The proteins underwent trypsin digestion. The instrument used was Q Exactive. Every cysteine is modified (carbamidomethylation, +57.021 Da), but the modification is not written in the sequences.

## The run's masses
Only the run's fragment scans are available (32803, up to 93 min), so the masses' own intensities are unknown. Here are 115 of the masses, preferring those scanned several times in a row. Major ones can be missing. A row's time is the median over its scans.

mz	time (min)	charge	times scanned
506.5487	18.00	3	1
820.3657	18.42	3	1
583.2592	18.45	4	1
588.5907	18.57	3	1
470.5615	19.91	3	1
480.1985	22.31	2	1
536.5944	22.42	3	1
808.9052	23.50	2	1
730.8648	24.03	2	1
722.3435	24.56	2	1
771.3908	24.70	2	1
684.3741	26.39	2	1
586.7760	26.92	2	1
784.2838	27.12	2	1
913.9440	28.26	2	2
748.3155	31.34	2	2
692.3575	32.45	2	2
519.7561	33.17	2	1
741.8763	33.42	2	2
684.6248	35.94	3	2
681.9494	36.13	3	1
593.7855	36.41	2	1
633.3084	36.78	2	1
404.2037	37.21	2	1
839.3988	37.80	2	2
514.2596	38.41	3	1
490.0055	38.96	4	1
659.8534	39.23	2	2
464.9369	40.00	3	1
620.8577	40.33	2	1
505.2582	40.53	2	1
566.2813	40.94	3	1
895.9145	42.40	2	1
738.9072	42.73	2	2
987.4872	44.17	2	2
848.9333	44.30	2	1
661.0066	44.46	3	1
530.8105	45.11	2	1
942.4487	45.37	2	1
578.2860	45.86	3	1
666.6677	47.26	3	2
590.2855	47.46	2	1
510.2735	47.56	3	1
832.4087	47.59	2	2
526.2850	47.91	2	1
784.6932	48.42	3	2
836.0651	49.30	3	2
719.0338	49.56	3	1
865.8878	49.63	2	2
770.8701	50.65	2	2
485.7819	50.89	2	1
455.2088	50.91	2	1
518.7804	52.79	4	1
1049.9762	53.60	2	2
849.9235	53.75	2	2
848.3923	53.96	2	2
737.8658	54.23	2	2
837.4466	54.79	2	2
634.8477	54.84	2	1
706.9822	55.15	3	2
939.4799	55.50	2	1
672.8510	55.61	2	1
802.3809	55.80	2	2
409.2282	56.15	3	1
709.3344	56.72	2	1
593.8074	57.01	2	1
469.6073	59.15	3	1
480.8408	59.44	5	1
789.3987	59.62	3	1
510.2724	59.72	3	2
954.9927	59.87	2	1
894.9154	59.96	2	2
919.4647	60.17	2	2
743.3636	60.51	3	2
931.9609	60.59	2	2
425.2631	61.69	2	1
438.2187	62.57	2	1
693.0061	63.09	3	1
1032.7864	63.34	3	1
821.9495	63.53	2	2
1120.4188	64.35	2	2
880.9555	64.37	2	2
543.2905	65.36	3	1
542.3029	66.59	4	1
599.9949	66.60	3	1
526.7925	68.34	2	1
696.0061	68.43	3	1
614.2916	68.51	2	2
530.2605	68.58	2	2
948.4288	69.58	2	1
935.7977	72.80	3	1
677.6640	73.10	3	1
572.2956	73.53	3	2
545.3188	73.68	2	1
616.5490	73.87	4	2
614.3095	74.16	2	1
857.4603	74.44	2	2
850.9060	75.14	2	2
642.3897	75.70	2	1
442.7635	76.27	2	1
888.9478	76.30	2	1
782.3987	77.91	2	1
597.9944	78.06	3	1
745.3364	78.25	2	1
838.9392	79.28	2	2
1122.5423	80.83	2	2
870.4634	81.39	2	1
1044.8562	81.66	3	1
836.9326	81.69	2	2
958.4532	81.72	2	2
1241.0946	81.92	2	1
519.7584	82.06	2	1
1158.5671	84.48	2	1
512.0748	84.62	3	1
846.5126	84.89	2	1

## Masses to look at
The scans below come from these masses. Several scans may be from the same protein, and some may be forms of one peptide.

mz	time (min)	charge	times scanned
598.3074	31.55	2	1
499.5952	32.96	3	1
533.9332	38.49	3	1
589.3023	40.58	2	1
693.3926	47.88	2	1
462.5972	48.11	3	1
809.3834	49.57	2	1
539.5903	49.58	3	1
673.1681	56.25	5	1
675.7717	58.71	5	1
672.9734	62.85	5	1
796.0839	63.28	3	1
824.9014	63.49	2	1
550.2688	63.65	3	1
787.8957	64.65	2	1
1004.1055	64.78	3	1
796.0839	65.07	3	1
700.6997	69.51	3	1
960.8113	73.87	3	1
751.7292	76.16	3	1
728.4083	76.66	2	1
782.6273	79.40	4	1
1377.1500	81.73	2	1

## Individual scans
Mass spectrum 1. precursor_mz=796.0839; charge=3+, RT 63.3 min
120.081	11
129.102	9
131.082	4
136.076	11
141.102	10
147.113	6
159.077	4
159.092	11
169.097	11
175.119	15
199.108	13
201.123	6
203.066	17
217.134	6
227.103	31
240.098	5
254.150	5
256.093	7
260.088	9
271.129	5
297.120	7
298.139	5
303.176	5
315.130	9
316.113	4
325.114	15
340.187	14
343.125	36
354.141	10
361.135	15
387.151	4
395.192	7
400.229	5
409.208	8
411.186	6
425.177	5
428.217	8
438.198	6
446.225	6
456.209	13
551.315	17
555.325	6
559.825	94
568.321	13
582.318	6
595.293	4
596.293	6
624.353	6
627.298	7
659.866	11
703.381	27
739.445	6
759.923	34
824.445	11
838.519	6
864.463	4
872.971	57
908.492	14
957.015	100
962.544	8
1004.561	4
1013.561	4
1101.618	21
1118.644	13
Fragment assignments: 131.082: int(GT-CO); 141.102: int(PA-CO); 159.077: int(GT); 169.097: int(PA); 175.119: y1; 199.108: int(PE-CO); 201.123: int(LS); 203.066: b2; 227.103: int(PE); 260.088: b3; 298.139: int(APE); 303.176: y3; 340.187: int(PEL); 343.125: b4-H2O; 361.135: b4; 395.192: int(PAPE); 400.229: y4; 411.186: int(EPPS); 456.209: b5-H2O; 551.315: y11-NH3²⁺; 559.825: y11²⁺; 568.321: y6; 624.353: y12²⁺; 627.298: int(PELSAE); 659.866: y13²⁺; 703.381: y14²⁺; 759.923: y15²⁺; 824.445: y16²⁺; 864.463: y17-NH3²⁺; 872.971: y17²⁺; 908.492: y18²⁺; 957.015: y19²⁺; 1004.561: y10-NH3; 1013.561: y20²⁺; 1101.618: y11-NH3; 1118.644: y11
Sequences that fit:
* SDGTLPAPELSAEPPSLRPAPGAR (prob. 99%)

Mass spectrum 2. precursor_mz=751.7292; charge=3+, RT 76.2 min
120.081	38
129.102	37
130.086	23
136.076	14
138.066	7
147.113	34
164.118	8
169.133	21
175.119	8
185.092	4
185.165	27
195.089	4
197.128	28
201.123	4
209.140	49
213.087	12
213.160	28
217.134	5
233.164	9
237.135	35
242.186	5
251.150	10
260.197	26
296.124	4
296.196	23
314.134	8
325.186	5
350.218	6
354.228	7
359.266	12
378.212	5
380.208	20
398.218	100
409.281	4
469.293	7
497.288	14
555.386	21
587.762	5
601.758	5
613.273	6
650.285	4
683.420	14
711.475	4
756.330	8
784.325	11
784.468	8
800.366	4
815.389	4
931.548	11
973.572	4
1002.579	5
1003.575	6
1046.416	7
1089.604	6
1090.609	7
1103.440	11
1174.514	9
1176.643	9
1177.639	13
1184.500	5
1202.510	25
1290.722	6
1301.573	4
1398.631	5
Fragment assignments: 120.081: imm(F); 129.102: y1-H2O; 130.086: y1-NH3; 147.113: y1; 233.164: a2; 242.186: y2-H2O; 260.197: y2; 296.124: int(PDT-H2O); 296.196: int(VPV); 314.134: int(PDT); 350.218: int(LHV); 359.266: y3; 380.208: b3-H2O; 398.218: b3; 409.281: int(PVVL); 469.293: a4; 497.288: b4; 555.386: y5; 711.475: y7; 800.366: b14²⁺; 973.572: y9
Sequences that fit:
* FLHVPDTFEGHFDGVPVVLK (prob. 90%)

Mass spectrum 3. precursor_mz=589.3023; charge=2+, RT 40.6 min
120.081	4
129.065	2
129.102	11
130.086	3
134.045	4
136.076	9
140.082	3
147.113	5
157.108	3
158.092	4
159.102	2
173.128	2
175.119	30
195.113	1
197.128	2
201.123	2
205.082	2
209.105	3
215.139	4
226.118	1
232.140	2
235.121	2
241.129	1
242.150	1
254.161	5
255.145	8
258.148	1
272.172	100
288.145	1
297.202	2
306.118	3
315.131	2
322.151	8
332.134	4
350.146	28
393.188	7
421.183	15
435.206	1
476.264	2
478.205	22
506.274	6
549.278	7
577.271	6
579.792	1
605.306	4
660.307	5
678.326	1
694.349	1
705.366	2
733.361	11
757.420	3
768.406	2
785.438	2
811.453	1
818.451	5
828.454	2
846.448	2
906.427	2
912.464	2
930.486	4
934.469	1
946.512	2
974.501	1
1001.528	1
Fragment assignments: 129.065: int(AG); 157.108: y1-H2O; 158.092: y1-NH3; 173.128: int(VT-CO); 175.119: y1; 197.128: int(TL-H2O); 201.123: int(VT); 209.105: int(HA); 215.139: int(TL); 254.161: y2-H2O; 255.145: y2-NH3; 272.172: y2; 322.151: a3; 332.134: b3-H2O; 350.146: b3; 393.188: a4; 421.183: b4; 478.205: b5; 549.278: a6; 577.271: b6; 660.307: b7-H2O; 678.326: b7; 757.420: y7; 828.454: y8; 906.427: b9
Sequences that fit:
* ET[Dehydrated]HAGVTLDPR (prob. 65%)
* E[Dehydrated]THAGVTLDPR (prob. 25%)
Too few site-determining ions to place the modification firmly.

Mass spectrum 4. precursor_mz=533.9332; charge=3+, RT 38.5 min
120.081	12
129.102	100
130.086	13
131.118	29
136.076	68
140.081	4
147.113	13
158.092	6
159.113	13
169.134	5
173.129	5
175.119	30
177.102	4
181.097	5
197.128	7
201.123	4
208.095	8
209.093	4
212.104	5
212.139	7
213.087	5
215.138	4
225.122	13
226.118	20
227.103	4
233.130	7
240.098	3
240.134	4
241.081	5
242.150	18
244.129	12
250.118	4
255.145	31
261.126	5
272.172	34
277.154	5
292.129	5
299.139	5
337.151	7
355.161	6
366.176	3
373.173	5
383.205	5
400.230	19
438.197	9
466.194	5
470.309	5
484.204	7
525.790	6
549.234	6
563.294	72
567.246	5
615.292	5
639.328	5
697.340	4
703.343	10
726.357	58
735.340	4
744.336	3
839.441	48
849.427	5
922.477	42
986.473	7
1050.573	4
Fragment assignments: 136.076: imm(Y); 158.092: y1-NH3; 175.119: y1; 225.122: b2-NH3; 226.118: int(QP); 233.130: int(M[Oxidation]L-CO); 242.150: b2; 244.129: int(DK); 255.145: y2-NH3; 261.126: int(M[Oxidation]L); 272.172: y2; 277.154: int(LY); 292.129: int(YQ); 355.161: int(EDK-H2O); 373.173: int(EDK); 383.205: y3-NH3; 400.230: y3; 563.294: y4; 726.357: y5; 735.340: y11-NH3²⁺; 839.441: y6; 922.477: y7-CH4SO; 986.473: y7; 1050.573: y8-CH4SO
Sequences that fit:
* LQEDKM[Oxidation]LYYQPR (prob. 99%)

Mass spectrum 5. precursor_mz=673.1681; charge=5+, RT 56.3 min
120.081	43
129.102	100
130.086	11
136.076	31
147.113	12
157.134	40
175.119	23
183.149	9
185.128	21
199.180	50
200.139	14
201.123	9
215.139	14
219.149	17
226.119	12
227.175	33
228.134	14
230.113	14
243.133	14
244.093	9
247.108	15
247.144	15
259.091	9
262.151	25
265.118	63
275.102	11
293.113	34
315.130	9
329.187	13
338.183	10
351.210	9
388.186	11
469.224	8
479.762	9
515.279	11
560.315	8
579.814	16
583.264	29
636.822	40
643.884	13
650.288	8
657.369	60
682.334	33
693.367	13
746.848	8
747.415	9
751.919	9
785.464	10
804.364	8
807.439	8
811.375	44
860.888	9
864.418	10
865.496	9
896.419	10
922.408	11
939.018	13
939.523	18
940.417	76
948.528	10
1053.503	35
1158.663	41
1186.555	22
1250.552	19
Fragment assignments: 120.081: imm(F); 136.076: imm(Y); 175.119: y1; 329.187: y6²⁺; 560.315: y5; 643.884: y11²⁺; 657.369: y6; 751.919: y13²⁺; 785.464: y7; 807.439: y14-NH3²⁺; 939.018: y16²⁺; 939.523: y16²⁺+i; 948.528: y8; 1158.663: y10
Sequences that fit:
* RKPMTITQAEN[Deamidated]IVFVQTDKPIYKPGQTVR via the M+2 peak (prob. 65%)
* RKPMTITQ[Deamidated]AENIVFVQTDKPIYKPGQTVR via the M+2 peak (prob. 15%)
* RKPMTITQAENIVFVQTDKPIYKPGQTVR via the M+3 peak (prob. 5%)
Either deamidation, or the instrument picked a heavier isotope.

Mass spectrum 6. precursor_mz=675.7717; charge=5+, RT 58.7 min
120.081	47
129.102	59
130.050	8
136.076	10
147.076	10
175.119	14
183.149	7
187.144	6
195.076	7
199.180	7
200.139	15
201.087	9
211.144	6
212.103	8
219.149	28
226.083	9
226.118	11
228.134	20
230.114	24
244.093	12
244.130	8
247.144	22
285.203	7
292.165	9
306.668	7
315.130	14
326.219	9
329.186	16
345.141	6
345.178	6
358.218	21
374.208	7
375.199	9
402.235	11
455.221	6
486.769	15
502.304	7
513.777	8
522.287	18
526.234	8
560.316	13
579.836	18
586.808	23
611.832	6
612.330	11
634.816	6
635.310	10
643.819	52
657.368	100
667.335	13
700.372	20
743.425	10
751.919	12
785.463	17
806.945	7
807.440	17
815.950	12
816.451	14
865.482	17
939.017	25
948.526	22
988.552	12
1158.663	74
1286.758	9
Fragment assignments: 120.081: imm(F); 136.076: imm(Y); 175.119: y1; 183.149: int(PI-CO); 200.139: int(NI-CO); 201.087: int(AE); 211.144: int(PI); 212.103: int(TQ-H2O); 219.149: int(VF-CO); 226.083: int(EN-H2O); 228.134: int(NI); 230.114: int(TQ); 244.093: int(EN); 244.130: int(DK); 247.144: int(VF); 285.203: b2; 292.165: int(YK); 306.668: b5-H2O²⁺; 315.130: int(AEN); 329.186: y6²⁺; 345.141: int(QTD); 345.178: int(TDK); 374.208: int(PIY); 486.769: b8²⁺; 502.304: int(KPIY); 513.777: b9-NH3²⁺; 522.287: b9²⁺; 560.316: y5; 579.836: y10²⁺; 586.808: b10²⁺; 612.330: b5-H2O; 635.310: b11-NH3²⁺; 657.368: y6; 700.372: b12²⁺; 743.425: b6; 751.919: y13²⁺; 785.463: y7; 806.945: y14-H2O²⁺; 807.440: y14-NH3²⁺; 815.950: y14²⁺; 816.451: y14²⁺+i; 865.482: y15²⁺; 939.017: y16²⁺; 948.526: y8; 988.552: y17²⁺; 1158.663: y10; 1286.758: y11
Sequences that fit:
* RKPM[Oxidation]TITQAENIVFVQTDKPIYKPGQTVR (prob. 99%)

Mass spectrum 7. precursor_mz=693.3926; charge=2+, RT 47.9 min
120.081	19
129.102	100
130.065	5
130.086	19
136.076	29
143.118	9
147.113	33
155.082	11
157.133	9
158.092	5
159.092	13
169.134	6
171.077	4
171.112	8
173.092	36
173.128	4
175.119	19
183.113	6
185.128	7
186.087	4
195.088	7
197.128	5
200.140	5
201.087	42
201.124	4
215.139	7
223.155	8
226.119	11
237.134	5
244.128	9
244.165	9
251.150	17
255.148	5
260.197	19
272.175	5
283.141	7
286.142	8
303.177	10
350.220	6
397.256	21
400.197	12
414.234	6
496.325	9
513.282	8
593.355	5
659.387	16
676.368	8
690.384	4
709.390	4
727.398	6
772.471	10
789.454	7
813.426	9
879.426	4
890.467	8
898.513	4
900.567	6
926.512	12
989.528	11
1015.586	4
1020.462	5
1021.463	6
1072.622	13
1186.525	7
Fragment assignments: 129.102: y1-H2O; 130.086: y1-NH3; 136.076: imm(Y); 147.113: y1; 173.092: a2; 201.087: b2; 260.197: y2; 286.142: int(IGD); 350.220: int(VHL); 397.256: y3; 400.197: int(YVH); 414.234: int(IGDK); 496.325: y4; 513.282: int(IYVH); 593.355: y10²⁺; 659.387: y5; 709.390: b7-H2O; 727.398: b7; 772.471: y6; 890.467: b8; 900.567: y7; 989.528: b9; 1015.586: y8; 1072.622: y9
Sequences that fit:
* AEIGDKIYVHLK (prob. 99%)

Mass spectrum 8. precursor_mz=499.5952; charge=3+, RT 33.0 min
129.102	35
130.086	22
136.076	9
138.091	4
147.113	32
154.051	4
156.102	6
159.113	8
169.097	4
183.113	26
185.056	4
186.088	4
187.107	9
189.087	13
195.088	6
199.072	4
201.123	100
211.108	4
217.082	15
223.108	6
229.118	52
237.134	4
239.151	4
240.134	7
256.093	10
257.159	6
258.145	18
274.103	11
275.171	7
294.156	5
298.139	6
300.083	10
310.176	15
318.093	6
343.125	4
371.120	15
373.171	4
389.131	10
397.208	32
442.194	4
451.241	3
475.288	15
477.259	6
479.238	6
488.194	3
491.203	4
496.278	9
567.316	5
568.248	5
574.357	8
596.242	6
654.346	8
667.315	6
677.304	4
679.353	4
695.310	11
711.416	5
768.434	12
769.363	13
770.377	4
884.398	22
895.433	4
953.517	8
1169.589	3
Fragment assignments: 129.102: y1-H2O; 130.086: y1-NH3; 138.091: y2²⁺; 147.113: y1; 159.113: int(VS-CO); 169.097: int(VS-H2O); 186.088: int(GQ); 187.107: int(VS); 189.087: int(SE-CO); 195.088: int(GH); 199.072: int(SE-H2O); 201.123: a2; 211.108: b2-H2O; 217.082: int(SE); 229.118: b2; 237.134: int(HV); 256.093: int(SEG-H2O); 257.159: y2-H2O; 258.145: y2-NH3; 274.103: int(SEG); 275.171: y2; 294.156: int(GHV); 310.176: b3-H2O; 373.171: int(VSEG); 397.208: b4-H2O; 475.288: y4; 477.259: y9²⁺; 574.357: y5; 667.315: b13-NH3²⁺; 711.416: y6; 768.434: y7; 953.517: y9; 1169.589: y11
Sequences that fit:
* VEVSEGQGHVSLQK (prob. 99%)
Likely interfering peptide: IDDSAVSYK (2+), giving 496.278: y4; 567.316: y5; 654.346: y6; 884.398: y8

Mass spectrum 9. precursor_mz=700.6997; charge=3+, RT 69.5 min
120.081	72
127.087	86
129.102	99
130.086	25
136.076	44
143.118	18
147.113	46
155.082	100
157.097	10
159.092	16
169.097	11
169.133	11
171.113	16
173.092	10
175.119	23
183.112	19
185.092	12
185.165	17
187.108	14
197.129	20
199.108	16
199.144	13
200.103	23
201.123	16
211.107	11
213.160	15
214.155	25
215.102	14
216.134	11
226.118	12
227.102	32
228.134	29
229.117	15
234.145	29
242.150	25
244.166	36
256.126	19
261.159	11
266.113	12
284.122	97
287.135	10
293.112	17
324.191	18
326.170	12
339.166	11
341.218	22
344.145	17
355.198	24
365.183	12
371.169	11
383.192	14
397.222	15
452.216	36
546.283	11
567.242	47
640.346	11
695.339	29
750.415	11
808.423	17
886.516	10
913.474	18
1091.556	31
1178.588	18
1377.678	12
Fragment assignments: 127.087: a2; 129.102: y1-H2O; 130.086: y1-NH3; 143.118: int(VA-CO); 147.113: y1; 155.082: b2; 157.097: int(SP-CO); 159.092: imm(W); 171.113: int(VA); 185.092: int(SP); 185.165: int(LV-CO); 199.108: int(PE-CO); 200.103: int(AQ); 201.123: int(EV-CO); 211.107: int(EV-H2O); 213.160: int(LV); 214.155: int(QL-CO); 216.134: y2-H2O; 227.102: int(PE); 228.134: int(VQ); 229.117: int(EV); 234.145: y2; 242.150: int(QL); 256.126: a3; 266.113: b3-H2O; 284.122: b3; 287.135: int(AQS); 326.170: int(PEV); 339.166: y6-H2O²⁺; 341.218: int(VQL); 355.198: a4; 365.183: y3; 371.169: int(SPW); 383.192: b4; 397.222: int(PWL); 452.216: y4; 546.283: y9²⁺; 567.242: y5; 640.346: int(PWLKD); 695.339: y6; 808.423: y7; 1091.556: y9; 1178.588: y10; 1377.678: y12
Sequences that fit:
* GPEVQLVAQSPWLKDSMSK (prob. 99%)

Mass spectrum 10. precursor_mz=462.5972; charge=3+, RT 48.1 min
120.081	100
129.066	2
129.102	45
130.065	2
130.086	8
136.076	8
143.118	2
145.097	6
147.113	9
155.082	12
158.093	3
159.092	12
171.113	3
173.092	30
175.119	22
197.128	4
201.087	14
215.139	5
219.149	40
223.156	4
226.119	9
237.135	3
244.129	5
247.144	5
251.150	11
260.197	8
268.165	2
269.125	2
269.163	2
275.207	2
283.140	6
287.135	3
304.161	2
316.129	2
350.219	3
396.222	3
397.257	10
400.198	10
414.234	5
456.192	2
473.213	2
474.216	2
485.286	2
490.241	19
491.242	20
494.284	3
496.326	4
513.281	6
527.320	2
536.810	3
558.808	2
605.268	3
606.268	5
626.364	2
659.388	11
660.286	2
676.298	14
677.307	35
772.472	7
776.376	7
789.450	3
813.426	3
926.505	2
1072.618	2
The same neutral mass as scan 7, in a different charge state and at about the same time. The peaks in common include that scan's b2, y1, y2, y3, y4, y5, y6 and y9.
Fragment assignments: 129.102: y1-H2O; 130.086: y1-NH3; 136.076: imm(Y); 147.113: y1; 173.092: a2; 201.087: b2; 260.197: y2; 397.257: y3; 496.326: y4; 536.810: y9²⁺; 659.388: y5; 772.472: y6; 1072.618: y9
Sequences that fit:
* AEIGDKIYVHLK (prob. 99%)

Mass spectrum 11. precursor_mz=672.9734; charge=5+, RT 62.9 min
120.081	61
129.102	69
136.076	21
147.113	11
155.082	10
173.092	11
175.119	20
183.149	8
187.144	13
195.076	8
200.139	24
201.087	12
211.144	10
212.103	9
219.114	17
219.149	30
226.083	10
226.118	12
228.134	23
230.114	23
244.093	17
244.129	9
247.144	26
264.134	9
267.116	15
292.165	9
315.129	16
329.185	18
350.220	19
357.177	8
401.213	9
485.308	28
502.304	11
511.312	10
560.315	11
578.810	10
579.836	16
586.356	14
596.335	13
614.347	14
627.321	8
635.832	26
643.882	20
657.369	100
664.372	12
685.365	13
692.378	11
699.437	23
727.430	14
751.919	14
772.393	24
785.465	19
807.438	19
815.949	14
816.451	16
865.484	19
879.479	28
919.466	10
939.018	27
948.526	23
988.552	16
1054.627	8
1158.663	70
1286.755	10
Fragment assignments: 120.081: imm(F); 136.076: imm(Y); 155.082: int(PG); 173.092: int(AE-CO); 175.119: y1; 183.149: int(PI-CO); 200.139: int(NI-CO); 201.087: int(AE); 211.144: int(PI); 212.103: int(TQ-H2O); 219.149: int(VF-CO); 226.083: int(EN-H2O); 228.134: int(NI); 230.114: int(TQ); 244.093: int(EN); 244.129: int(DK); 247.144: int(VF); 292.165: int(YK); 315.129: int(AEN); 329.185: y6²⁺; 357.177: int(ENI); 502.304: int(KPIY); 560.315: y5; 578.810: b10²⁺; 579.836: y10²⁺; 596.335: b5-H2O; 614.347: b5; 627.321: b11-NH3²⁺; 635.832: b11²⁺; 643.882: y11²⁺; 657.369: y6; 692.378: b12²⁺; 699.437: a6; 727.430: b6; 751.919: y13²⁺; 785.465: y7; 807.438: y14-NH3²⁺; 815.949: y14²⁺; 816.451: y14²⁺+i; 865.484: y15²⁺; 939.018: y16²⁺; 948.526: y8; 988.552: y17²⁺; 1158.663: y10; 1286.755: y11
Sequences that fit:
* RKPMTITQAENIVFVQTDKPIYKPGQTVR via the M+2 peak (prob. 99%)

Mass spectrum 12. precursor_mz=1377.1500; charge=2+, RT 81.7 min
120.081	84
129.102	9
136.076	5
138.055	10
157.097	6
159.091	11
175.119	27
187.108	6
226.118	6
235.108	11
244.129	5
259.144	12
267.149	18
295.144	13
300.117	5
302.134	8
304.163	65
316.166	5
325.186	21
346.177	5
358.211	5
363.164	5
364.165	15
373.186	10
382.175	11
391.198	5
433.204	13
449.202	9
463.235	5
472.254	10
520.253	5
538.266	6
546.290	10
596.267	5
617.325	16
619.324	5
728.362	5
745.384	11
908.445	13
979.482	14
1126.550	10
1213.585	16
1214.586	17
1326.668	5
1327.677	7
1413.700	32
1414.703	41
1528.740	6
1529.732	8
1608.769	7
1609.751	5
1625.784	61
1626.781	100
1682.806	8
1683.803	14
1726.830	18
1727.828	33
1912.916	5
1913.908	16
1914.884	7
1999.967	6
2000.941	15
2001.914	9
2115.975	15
Fragment assignments: 120.081: imm(F); 129.102: a2; 136.076: imm(Y); 157.097: b2; 159.091: imm(W); 175.119: y1; 187.108: int(SV); 235.108: int(FS); 267.149: int(FF-CO); 295.144: int(FF); 300.117: int(PDS); 302.134: int(SVD); 304.163: b3; 363.164: int(AYQ); 364.165: int(FFS-H2O); 382.175: int(FFS); 433.204: y3; 449.202: int(FSVD); 520.253: b5-H2O; 538.266: b5; 546.290: y4; 617.325: y5; 619.324: b6-H2O; 728.362: y6-NH3; 745.384: y6; 908.445: y7; 979.482: y8; 1126.550: y9; 1213.585: y10; 1214.586: y10+i; 1326.668: y11; 1327.677: y11+i; 1413.700: y12; 1414.703: y12+i; 1528.740: y13; 1529.732: y13+i; 1608.769: y14-NH3; 1625.784: y14; 1626.781: y14+i; 1726.830: y15; 1727.828: y15+i; 1912.916: y16; 1913.908: y16+i
Sequences that fit:
* GVFFSVDSWTPDSLSFAYQALEER via the M+2 peak (prob. 95%)

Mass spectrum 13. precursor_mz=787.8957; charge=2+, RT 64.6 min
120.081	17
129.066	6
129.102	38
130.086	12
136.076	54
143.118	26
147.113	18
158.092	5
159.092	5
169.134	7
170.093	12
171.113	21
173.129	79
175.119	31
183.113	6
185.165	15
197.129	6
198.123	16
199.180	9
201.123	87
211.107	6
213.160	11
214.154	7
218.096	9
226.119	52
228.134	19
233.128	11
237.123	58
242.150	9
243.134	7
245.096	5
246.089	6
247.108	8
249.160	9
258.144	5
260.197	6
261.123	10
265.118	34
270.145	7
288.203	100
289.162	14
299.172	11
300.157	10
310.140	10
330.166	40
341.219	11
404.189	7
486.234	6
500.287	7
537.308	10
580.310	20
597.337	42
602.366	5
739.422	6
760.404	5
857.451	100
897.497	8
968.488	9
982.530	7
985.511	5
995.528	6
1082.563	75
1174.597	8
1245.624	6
Fragment assignments: 136.076: imm(Y); 158.092: y1-NH3; 173.129: a2; 175.119: y1; 183.113: b2-H2O; 198.123: int(PQ-CO); 201.123: b2; 226.119: int(PQ); 233.128: int(YP-CO); 243.134: int(LE); 261.123: int(YP); 288.203: y2; 310.140: int(PPD); 330.166: b3; 486.234: int(YPQP); 500.287: y4; 580.310: y5-NH3; 597.337: y5; 760.404: y6; 857.451: y7; 968.488: y8-NH3; 985.511: y8; 1082.563: y9; 1245.624: y10
Sequences that fit:
* SLEYPQPYPPDLR (prob. 99%)

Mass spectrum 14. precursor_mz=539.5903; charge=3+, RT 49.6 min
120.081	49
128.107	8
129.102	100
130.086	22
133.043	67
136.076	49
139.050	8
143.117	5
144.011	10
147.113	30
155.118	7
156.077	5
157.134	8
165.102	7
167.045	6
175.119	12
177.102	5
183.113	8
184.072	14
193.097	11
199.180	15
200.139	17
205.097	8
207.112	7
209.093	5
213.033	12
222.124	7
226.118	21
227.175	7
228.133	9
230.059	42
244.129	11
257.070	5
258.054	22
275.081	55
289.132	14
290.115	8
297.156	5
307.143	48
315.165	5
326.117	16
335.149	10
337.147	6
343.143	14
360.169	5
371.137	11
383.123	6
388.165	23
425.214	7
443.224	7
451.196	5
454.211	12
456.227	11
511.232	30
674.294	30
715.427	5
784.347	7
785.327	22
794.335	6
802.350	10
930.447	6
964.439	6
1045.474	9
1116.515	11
Fragment assignments: 120.081: imm(F); 129.102: y1-H2O; 130.086: y1-NH3; 133.043: a1; 136.076: imm(Y); 147.113: y1; 177.102: int(GF-CO); 199.180: int(LL-CO); 200.139: int(NL-CO); 205.097: int(GF); 227.175: int(LL); 228.133: int(NL); 244.129: int(DK); 257.070: b2-H2O; 258.054: b2-NH3; 275.081: b2; 289.132: y2-H2O; 290.115: y2-NH3; 307.143: y2; 315.165: int(ADK); 360.169: a3; 371.137: b3-NH3; 388.165: b3; 443.224: int(ADKQ); 454.211: y3; 511.232: y4; 674.294: y5; 785.327: y6-NH3; 802.350: y6; 930.447: y7; 1045.474: y8; 1116.515: y9
Sequences that fit:
* CNLLADKQYGFCK (prob. 99%)

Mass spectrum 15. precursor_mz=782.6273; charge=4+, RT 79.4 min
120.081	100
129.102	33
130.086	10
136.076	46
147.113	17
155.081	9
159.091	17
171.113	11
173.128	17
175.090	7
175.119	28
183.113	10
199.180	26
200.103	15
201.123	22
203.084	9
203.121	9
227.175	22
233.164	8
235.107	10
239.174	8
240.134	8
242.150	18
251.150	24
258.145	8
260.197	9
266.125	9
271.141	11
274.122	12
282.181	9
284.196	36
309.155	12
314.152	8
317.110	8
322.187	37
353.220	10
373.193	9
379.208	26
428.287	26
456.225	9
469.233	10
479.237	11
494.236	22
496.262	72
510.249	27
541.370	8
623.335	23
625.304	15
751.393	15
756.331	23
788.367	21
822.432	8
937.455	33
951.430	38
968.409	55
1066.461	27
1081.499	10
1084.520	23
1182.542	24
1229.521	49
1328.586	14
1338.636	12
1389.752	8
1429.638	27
Fragment assignments: 120.081: imm(F); 136.076: imm(Y); 173.128: int(VT-CO); 175.090: int(AM-CO); 175.119: y1; 183.113: int(VT-H2O); 200.103: int(QA); 201.123: int(VT); 203.084: int(AM); 242.150: int(LQ); 251.150: b2; 266.125: int(HQ); 271.141: int(QAA); 274.122: int(AAM); 373.193: int(QML); 379.208: b3; 469.233: b8²⁺; 479.237: y4-NH3; 496.262: y4; 510.249: b4; 623.335: b5; 625.304: y5; 751.393: b6; 788.367: y6; 822.432: b7; 937.455: b8; 951.430: y7; 1066.461: y8; 1084.520: b9; 1229.521: y9; 1328.586: y10; 1429.638: y11
Sequences that fit:
* IHQMLQADFLQAAMVTVYDYYEPSHR via the M+1 peak (prob. 99%)

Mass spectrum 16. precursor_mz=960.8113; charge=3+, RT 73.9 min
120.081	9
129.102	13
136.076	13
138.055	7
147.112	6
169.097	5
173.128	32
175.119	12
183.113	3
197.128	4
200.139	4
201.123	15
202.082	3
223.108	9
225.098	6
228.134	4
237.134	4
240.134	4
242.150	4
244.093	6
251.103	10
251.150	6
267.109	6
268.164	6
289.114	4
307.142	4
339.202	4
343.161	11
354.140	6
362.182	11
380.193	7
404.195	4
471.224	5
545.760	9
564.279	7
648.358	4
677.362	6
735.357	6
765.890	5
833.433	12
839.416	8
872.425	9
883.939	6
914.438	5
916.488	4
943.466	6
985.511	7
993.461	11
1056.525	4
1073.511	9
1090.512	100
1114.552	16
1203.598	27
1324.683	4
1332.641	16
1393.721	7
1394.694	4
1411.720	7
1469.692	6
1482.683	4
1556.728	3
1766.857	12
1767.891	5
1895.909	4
Fragment assignments: 120.081: imm(F); 173.128: a2; 175.119: y1; 183.113: b2-H2O; 201.123: b2; 202.082: int(SN); 225.098: int(SH); 237.134: int(VH); 251.150: int(HL); 267.109: int(HE); 289.114: int(SNS); 354.140: int(SHE); 380.193: y6-NH3²⁺; 471.224: b5-H2O; 545.760: y9²⁺; 564.279: int(PLSHE); 677.362: int(PLSHEL); 765.890: b14-H2O²⁺; 833.433: y7; 839.416: b15²⁺; 872.425: b8; 883.939: y15²⁺; 985.511: b9; 993.461: y8; 1090.512: y9; 1114.552: b10; 1203.598: y10; 1324.683: b12; 1332.641: y11; 1393.721: b13-H2O; 1394.694: b13-NH3; 1411.720: b13; 1469.692: y12; 1556.728: y13; 1766.857: y15; 1895.909: y16
Sequences that fit:
* SLSNSFVHLEPLSHELPCGQTQMIR (prob. 99%)

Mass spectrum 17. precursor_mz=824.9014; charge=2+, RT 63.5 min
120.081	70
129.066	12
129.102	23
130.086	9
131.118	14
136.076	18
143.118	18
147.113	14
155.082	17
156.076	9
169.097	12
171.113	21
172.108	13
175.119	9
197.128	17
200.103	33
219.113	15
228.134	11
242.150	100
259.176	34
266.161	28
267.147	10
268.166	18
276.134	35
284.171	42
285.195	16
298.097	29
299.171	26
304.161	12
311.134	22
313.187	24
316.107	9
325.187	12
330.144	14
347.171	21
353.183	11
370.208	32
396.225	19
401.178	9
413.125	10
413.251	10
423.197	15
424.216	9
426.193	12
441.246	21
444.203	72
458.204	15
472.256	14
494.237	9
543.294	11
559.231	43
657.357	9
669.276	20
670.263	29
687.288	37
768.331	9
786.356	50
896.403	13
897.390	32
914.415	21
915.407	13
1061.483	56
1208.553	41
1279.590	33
Fragment assignments: 120.081: imm(F); 129.066: b2; 129.102: y1-H2O; 130.086: y1-NH3; 143.118: int(GL-CO); 147.113: y1; 171.113: int(GL); 172.108: int(QA-CO); 200.103: int(QA); 219.113: int(AF); 228.134: int(QV); 242.150: b3; 266.161: y2-H2O; 267.147: y2-NH3; 276.134: int(FQ); 284.171: y2; 298.097: int(CH); 299.171: int(GLQ); 313.187: int(LQA); 347.171: int(QAF); 353.183: b4-NH3; 370.208: b4; 413.125: int(DCH); 413.251: a5; 424.216: b5-NH3; 426.193: y3-H2O; 441.246: b5; 444.203: y3; 494.237: int(QAFF); 559.231: y4; 669.276: y5-H2O; 670.263: y5-NH3; 687.288: y5; 786.356: y6; 896.403: y7-H2O; 897.390: y7-NH3; 914.415: y7; 1061.483: y8; 1208.553: y9; 1279.590: y10
Sequences that fit:
* AGLQAFFQVQDCHK (prob. 99%)

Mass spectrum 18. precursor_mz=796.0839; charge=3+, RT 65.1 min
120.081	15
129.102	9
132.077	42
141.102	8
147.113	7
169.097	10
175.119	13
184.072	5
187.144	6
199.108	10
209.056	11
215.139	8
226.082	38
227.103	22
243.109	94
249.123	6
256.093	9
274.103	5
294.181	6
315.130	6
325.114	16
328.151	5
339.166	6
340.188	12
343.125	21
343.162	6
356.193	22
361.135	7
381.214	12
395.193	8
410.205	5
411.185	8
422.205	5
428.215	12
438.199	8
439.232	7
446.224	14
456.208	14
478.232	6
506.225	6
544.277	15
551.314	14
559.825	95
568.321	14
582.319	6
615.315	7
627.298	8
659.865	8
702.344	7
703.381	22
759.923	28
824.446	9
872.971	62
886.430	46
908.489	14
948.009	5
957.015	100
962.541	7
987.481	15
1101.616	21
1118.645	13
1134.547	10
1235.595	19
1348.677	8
The same precursor as scan 1, but 2 min later. The peaks in common include that scan's y11²⁺, y13²⁺, y14²⁺, y15²⁺, y16²⁺, y17²⁺, y18²⁺ and y19²⁺.
Fragment assignments: 141.102: int(PA-CO); 169.097: int(PA); 175.119: y1; 187.144: int(TL-CO); 199.108: int(PE-CO); 215.139: int(TL); 227.103: int(PE); 256.093: int(DGT-H2O); 274.103: int(DGT); 340.188: int(PEL); 343.125: b4-H2O; 361.135: b4; 395.193: int(PAPE); 411.185: int(EPPS); 456.208: b5-H2O; 551.314: y11-NH3²⁺; 559.825: y11²⁺; 568.321: y6; 627.298: int(PELSAE); 659.865: y13²⁺; 703.381: y14²⁺; 759.923: y15²⁺; 824.446: y16²⁺; 872.971: y17²⁺; 908.489: y18²⁺; 948.009: y19-H2O²⁺; 957.015: y19²⁺; 1101.616: y11-NH3; 1118.645: y11
Sequences that fit:
* SDGTLPAPELSAEPPSLRPAPGAR (prob. 90%)

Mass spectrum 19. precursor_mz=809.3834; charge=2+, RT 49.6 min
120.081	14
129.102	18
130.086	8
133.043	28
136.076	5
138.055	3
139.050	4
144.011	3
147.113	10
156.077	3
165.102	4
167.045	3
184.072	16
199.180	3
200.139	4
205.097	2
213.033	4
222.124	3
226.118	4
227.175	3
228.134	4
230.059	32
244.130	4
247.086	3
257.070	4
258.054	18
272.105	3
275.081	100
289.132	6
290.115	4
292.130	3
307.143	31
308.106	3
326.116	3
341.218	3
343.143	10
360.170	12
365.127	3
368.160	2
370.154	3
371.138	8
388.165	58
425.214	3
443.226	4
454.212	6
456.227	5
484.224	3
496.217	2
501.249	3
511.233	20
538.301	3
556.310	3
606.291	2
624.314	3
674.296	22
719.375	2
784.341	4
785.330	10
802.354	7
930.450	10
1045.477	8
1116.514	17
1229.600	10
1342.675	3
Fragment assignments: 120.081: imm(F); 129.102: y1-H2O; 130.086: y1-NH3; 133.043: a1; 136.076: imm(Y); 147.113: y1; 199.180: int(LL-CO); 200.139: int(NL-CO); 205.097: int(GF); 227.175: int(LL); 228.134: int(NL); 244.130: int(DK); 247.086: a2; 257.070: b2-H2O; 258.054: b2-NH3; 275.081: b2; 289.132: y2-H2O; 290.115: y2-NH3; 292.130: int(QY); 307.143: y2; 308.106: int(FC); 341.218: int(NLL); 360.170: a3; 365.127: int(GFC); 368.160: int(YGF); 370.154: b3-H2O; 371.138: b3-NH3; 388.165: b3; 443.226: int(ADKQ); 454.212: y3; 484.224: b4-NH3; 496.217: int(QYGF); 501.249: b4; 511.233: y4; 606.291: y10-H2O²⁺; 674.296: y5; 785.330: y6-NH3; 802.354: y6; 930.450: y7; 1045.477: y8; 1116.514: y9; 1229.600: y10; 1342.675: y11
Sequences that fit:
* CNLLADKQYGFCK via the M+1 peak (prob. 99%)

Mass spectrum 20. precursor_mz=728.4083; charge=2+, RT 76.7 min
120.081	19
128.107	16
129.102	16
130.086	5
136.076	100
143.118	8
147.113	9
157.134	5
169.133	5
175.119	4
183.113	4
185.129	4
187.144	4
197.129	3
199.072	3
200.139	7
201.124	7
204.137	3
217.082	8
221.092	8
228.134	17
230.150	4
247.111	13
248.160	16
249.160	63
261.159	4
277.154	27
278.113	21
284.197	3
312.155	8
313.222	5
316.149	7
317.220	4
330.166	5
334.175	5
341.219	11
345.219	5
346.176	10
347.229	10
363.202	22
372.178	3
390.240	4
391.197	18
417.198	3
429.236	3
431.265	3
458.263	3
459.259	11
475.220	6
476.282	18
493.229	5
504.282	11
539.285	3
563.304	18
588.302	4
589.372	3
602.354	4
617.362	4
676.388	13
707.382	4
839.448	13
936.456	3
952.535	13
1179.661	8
Fragment assignments: 129.102: y1-H2O; 130.086: y1-NH3; 136.076: imm(Y); 147.113: y1; 183.113: int(LS-H2O); 199.072: int(SE-H2O); 201.124: int(LS); 217.082: int(SE); 221.092: int(YG); 228.134: int(GGI); 230.150: y2-H2O; 248.160: y2; 249.160: a2; 277.154: b2; 278.113: int(YGG); 284.197: int(GIL); 312.155: int(LSE-H2O); 316.149: int(SEV); 330.166: int(LSE); 334.175: b3; 341.219: int(GGIL); 347.229: y3; 363.202: a4; 390.240: int(ILY); 391.197: b4; 417.198: int(SEVT); 429.236: int(LSEV); 458.263: y4-H2O; 493.229: int(YLSE); 504.282: b5; 563.304: y5; 589.372: a6; 617.362: b6; 676.388: y6; 839.448: y7; 952.535: y8; 1179.661: y11
Sequences that fit:
* IYGGILYLSEVTK (prob. 99%)

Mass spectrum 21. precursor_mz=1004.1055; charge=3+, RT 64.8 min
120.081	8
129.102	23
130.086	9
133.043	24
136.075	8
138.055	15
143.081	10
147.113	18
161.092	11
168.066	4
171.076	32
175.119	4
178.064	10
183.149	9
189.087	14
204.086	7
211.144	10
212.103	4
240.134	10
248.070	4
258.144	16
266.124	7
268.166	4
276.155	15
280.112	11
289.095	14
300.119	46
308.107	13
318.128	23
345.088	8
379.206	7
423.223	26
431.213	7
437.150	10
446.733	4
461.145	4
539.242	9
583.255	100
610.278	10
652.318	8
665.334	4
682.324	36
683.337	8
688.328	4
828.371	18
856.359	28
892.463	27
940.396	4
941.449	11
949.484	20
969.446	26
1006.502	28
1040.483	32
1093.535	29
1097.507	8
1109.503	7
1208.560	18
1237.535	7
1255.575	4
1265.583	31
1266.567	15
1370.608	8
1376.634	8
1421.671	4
Fragment assignments: 120.081: imm(F); 129.102: y1-H2O; 130.086: y1-NH3; 133.043: imm(C(cam)); 147.113: y1; 161.092: a2; 171.076: b2-H2O; 183.149: int(PL-CO); 189.087: b2; 211.144: int(PL); 212.103: int(GGP); 248.070: int(SC); 258.144: y2-H2O; 266.124: int(AGH); 268.166: int(GPL); 276.155: y2; 280.112: int(CF-CO); 289.095: int(CQ); 300.119: b3-H2O; 308.107: int(CF); 318.128: b3; 379.206: int(AGHL); 423.223: y3; 431.213: b4; 437.150: int(CFE); 446.733: y7²⁺; 461.145: int(CQGD); 583.255: y4; 682.324: y5; 828.371: a8; 856.359: b8; 892.463: y7; 941.449: a9; 949.484: y8; 969.446: b9; 1006.502: y9; 1040.483: b10; 1093.535: y10; 1097.507: b11; 1208.560: y11; 1255.575: b13; 1265.583: y12; 1370.608: b14
Sequences that fit:
* STELCAGHLAGGTDSCQGDSGGPLVCFEK (prob. 99%)

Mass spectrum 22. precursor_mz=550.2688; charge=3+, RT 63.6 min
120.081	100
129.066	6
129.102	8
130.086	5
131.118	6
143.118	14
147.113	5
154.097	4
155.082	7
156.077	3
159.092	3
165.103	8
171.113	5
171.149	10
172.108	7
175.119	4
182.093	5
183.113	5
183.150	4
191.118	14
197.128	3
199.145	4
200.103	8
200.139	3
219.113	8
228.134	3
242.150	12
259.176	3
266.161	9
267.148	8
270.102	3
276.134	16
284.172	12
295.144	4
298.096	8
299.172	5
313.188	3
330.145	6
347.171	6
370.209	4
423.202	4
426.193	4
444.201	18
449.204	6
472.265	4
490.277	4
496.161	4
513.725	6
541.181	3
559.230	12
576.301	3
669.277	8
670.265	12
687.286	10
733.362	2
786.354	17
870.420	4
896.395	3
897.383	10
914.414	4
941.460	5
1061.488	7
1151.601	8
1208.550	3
The same neutral mass as scan 17, at another charge and at about the same time. The peaks in common include scan 17's y2, y3, y4, y5, y6, y7, y8 and y9.
Fragment assignments: 120.081: imm(F); 129.066: b2; 129.102: y1-H2O; 130.086: y1-NH3; 143.118: int(GL-CO); 147.113: y1; 171.113: int(GL); 172.108: int(QA-CO); 191.118: int(AF-CO); 200.103: int(QA); 200.139: int(QV-CO); 219.113: int(AF); 228.134: int(QV); 242.150: b3; 266.161: y2-H2O; 267.148: y2-NH3; 270.102: int(CH-CO); 276.134: int(FQ); 284.172: y2; 295.144: int(FF); 298.096: int(CH); 299.172: int(GLQ); 313.188: int(LQA); 347.171: int(QAF); 370.209: b4; 423.202: int(FFQ); 426.193: y3-H2O; 444.201: y3; 541.181: int(QDCH); 559.230: y4; 669.277: y5-H2O; 670.265: y5-NH3; 687.286: y5; 786.354: y6; 897.383: y7-NH3; 914.414: y7; 1061.488: y8; 1208.550: y9
Sequences that fit:
* AGLQAFFQVQDCHK (prob. 99%)

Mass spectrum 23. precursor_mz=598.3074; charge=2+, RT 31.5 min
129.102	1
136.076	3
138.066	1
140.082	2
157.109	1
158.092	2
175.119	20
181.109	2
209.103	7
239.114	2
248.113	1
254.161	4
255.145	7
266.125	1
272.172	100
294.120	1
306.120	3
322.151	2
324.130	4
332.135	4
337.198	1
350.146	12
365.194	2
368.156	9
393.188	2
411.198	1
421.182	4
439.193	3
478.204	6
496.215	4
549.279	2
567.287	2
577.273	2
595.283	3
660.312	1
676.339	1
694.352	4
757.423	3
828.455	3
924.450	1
Fragment assignments: 157.109: y1-H2O; 158.092: y1-NH3; 175.119: y1; 181.109: int(HA-CO); 209.103: int(HA); 239.114: int(TH); 254.161: y2-H2O; 255.145: y2-NH3; 266.125: int(HAG); 272.172: y2; 350.146: b3-H2O; 365.194: int(HAGV); 368.156: b3; 411.198: a4; 421.182: b4-H2O; 439.193: b4; 478.204: b5-H2O; 496.215: b5; 567.287: a6; 577.273: b6-H2O; 595.283: b6; 757.423: y7; 828.455: y8; 924.450: b9
Sequences that fit:
* ETHAGVTLDPR (prob. 99%)

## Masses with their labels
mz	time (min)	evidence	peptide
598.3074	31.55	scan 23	ETHAGVTLDPR
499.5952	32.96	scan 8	VEVSEGQGHVSLQK
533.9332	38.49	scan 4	LQEDKM[Oxidation]LYYQPR
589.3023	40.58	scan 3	ET[Dehydrated]HAGVTLDPR (site uncertain)
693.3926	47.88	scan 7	AEIGDKIYVHLK
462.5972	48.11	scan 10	AEIGDKIYVHLK
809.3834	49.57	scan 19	CNLLADKQYGFCK via the M+1 peak
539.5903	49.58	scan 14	CNLLADKQYGFCK
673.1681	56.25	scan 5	RKPMTITQAEN[Deamidated]IVFVQTDKPIYKPGQTVR via the M+2 peak (uncertain)
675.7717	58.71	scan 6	RKPM[Oxidation]TITQAENIVFVQTDKPIYKPGQTVR
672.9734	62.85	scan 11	RKPMTITQAENIVFVQTDKPIYKPGQTVR via the M+2 peak
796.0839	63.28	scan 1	SDGTLPAPELSAEPPSLRPAPGAR
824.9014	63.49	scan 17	AGLQAFFQVQDCHK
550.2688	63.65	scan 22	AGLQAFFQVQDCHK
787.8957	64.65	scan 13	SLEYPQPYPPDLR
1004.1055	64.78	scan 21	STELCAGHLAGGTDSCQGDSGGPLVCFEK
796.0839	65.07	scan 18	SDGTLPAPELSAEPPSLRPAPGAR
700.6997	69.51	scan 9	GPEVQLVAQSPWLKDSMSK
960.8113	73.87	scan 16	SLSNSFVHLEPLSHELPCGQTQMIR
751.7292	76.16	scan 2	FLHVPDTFEGHFDGVPVVLK
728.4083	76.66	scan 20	IYGGILYLSEVTK
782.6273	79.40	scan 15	IHQMLQADFLQAAMVTVYDYYEPSHR via the M+1 peak
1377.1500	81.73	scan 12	GVFFSVDSWTPDSLSFAYQALEER via the M+2 peak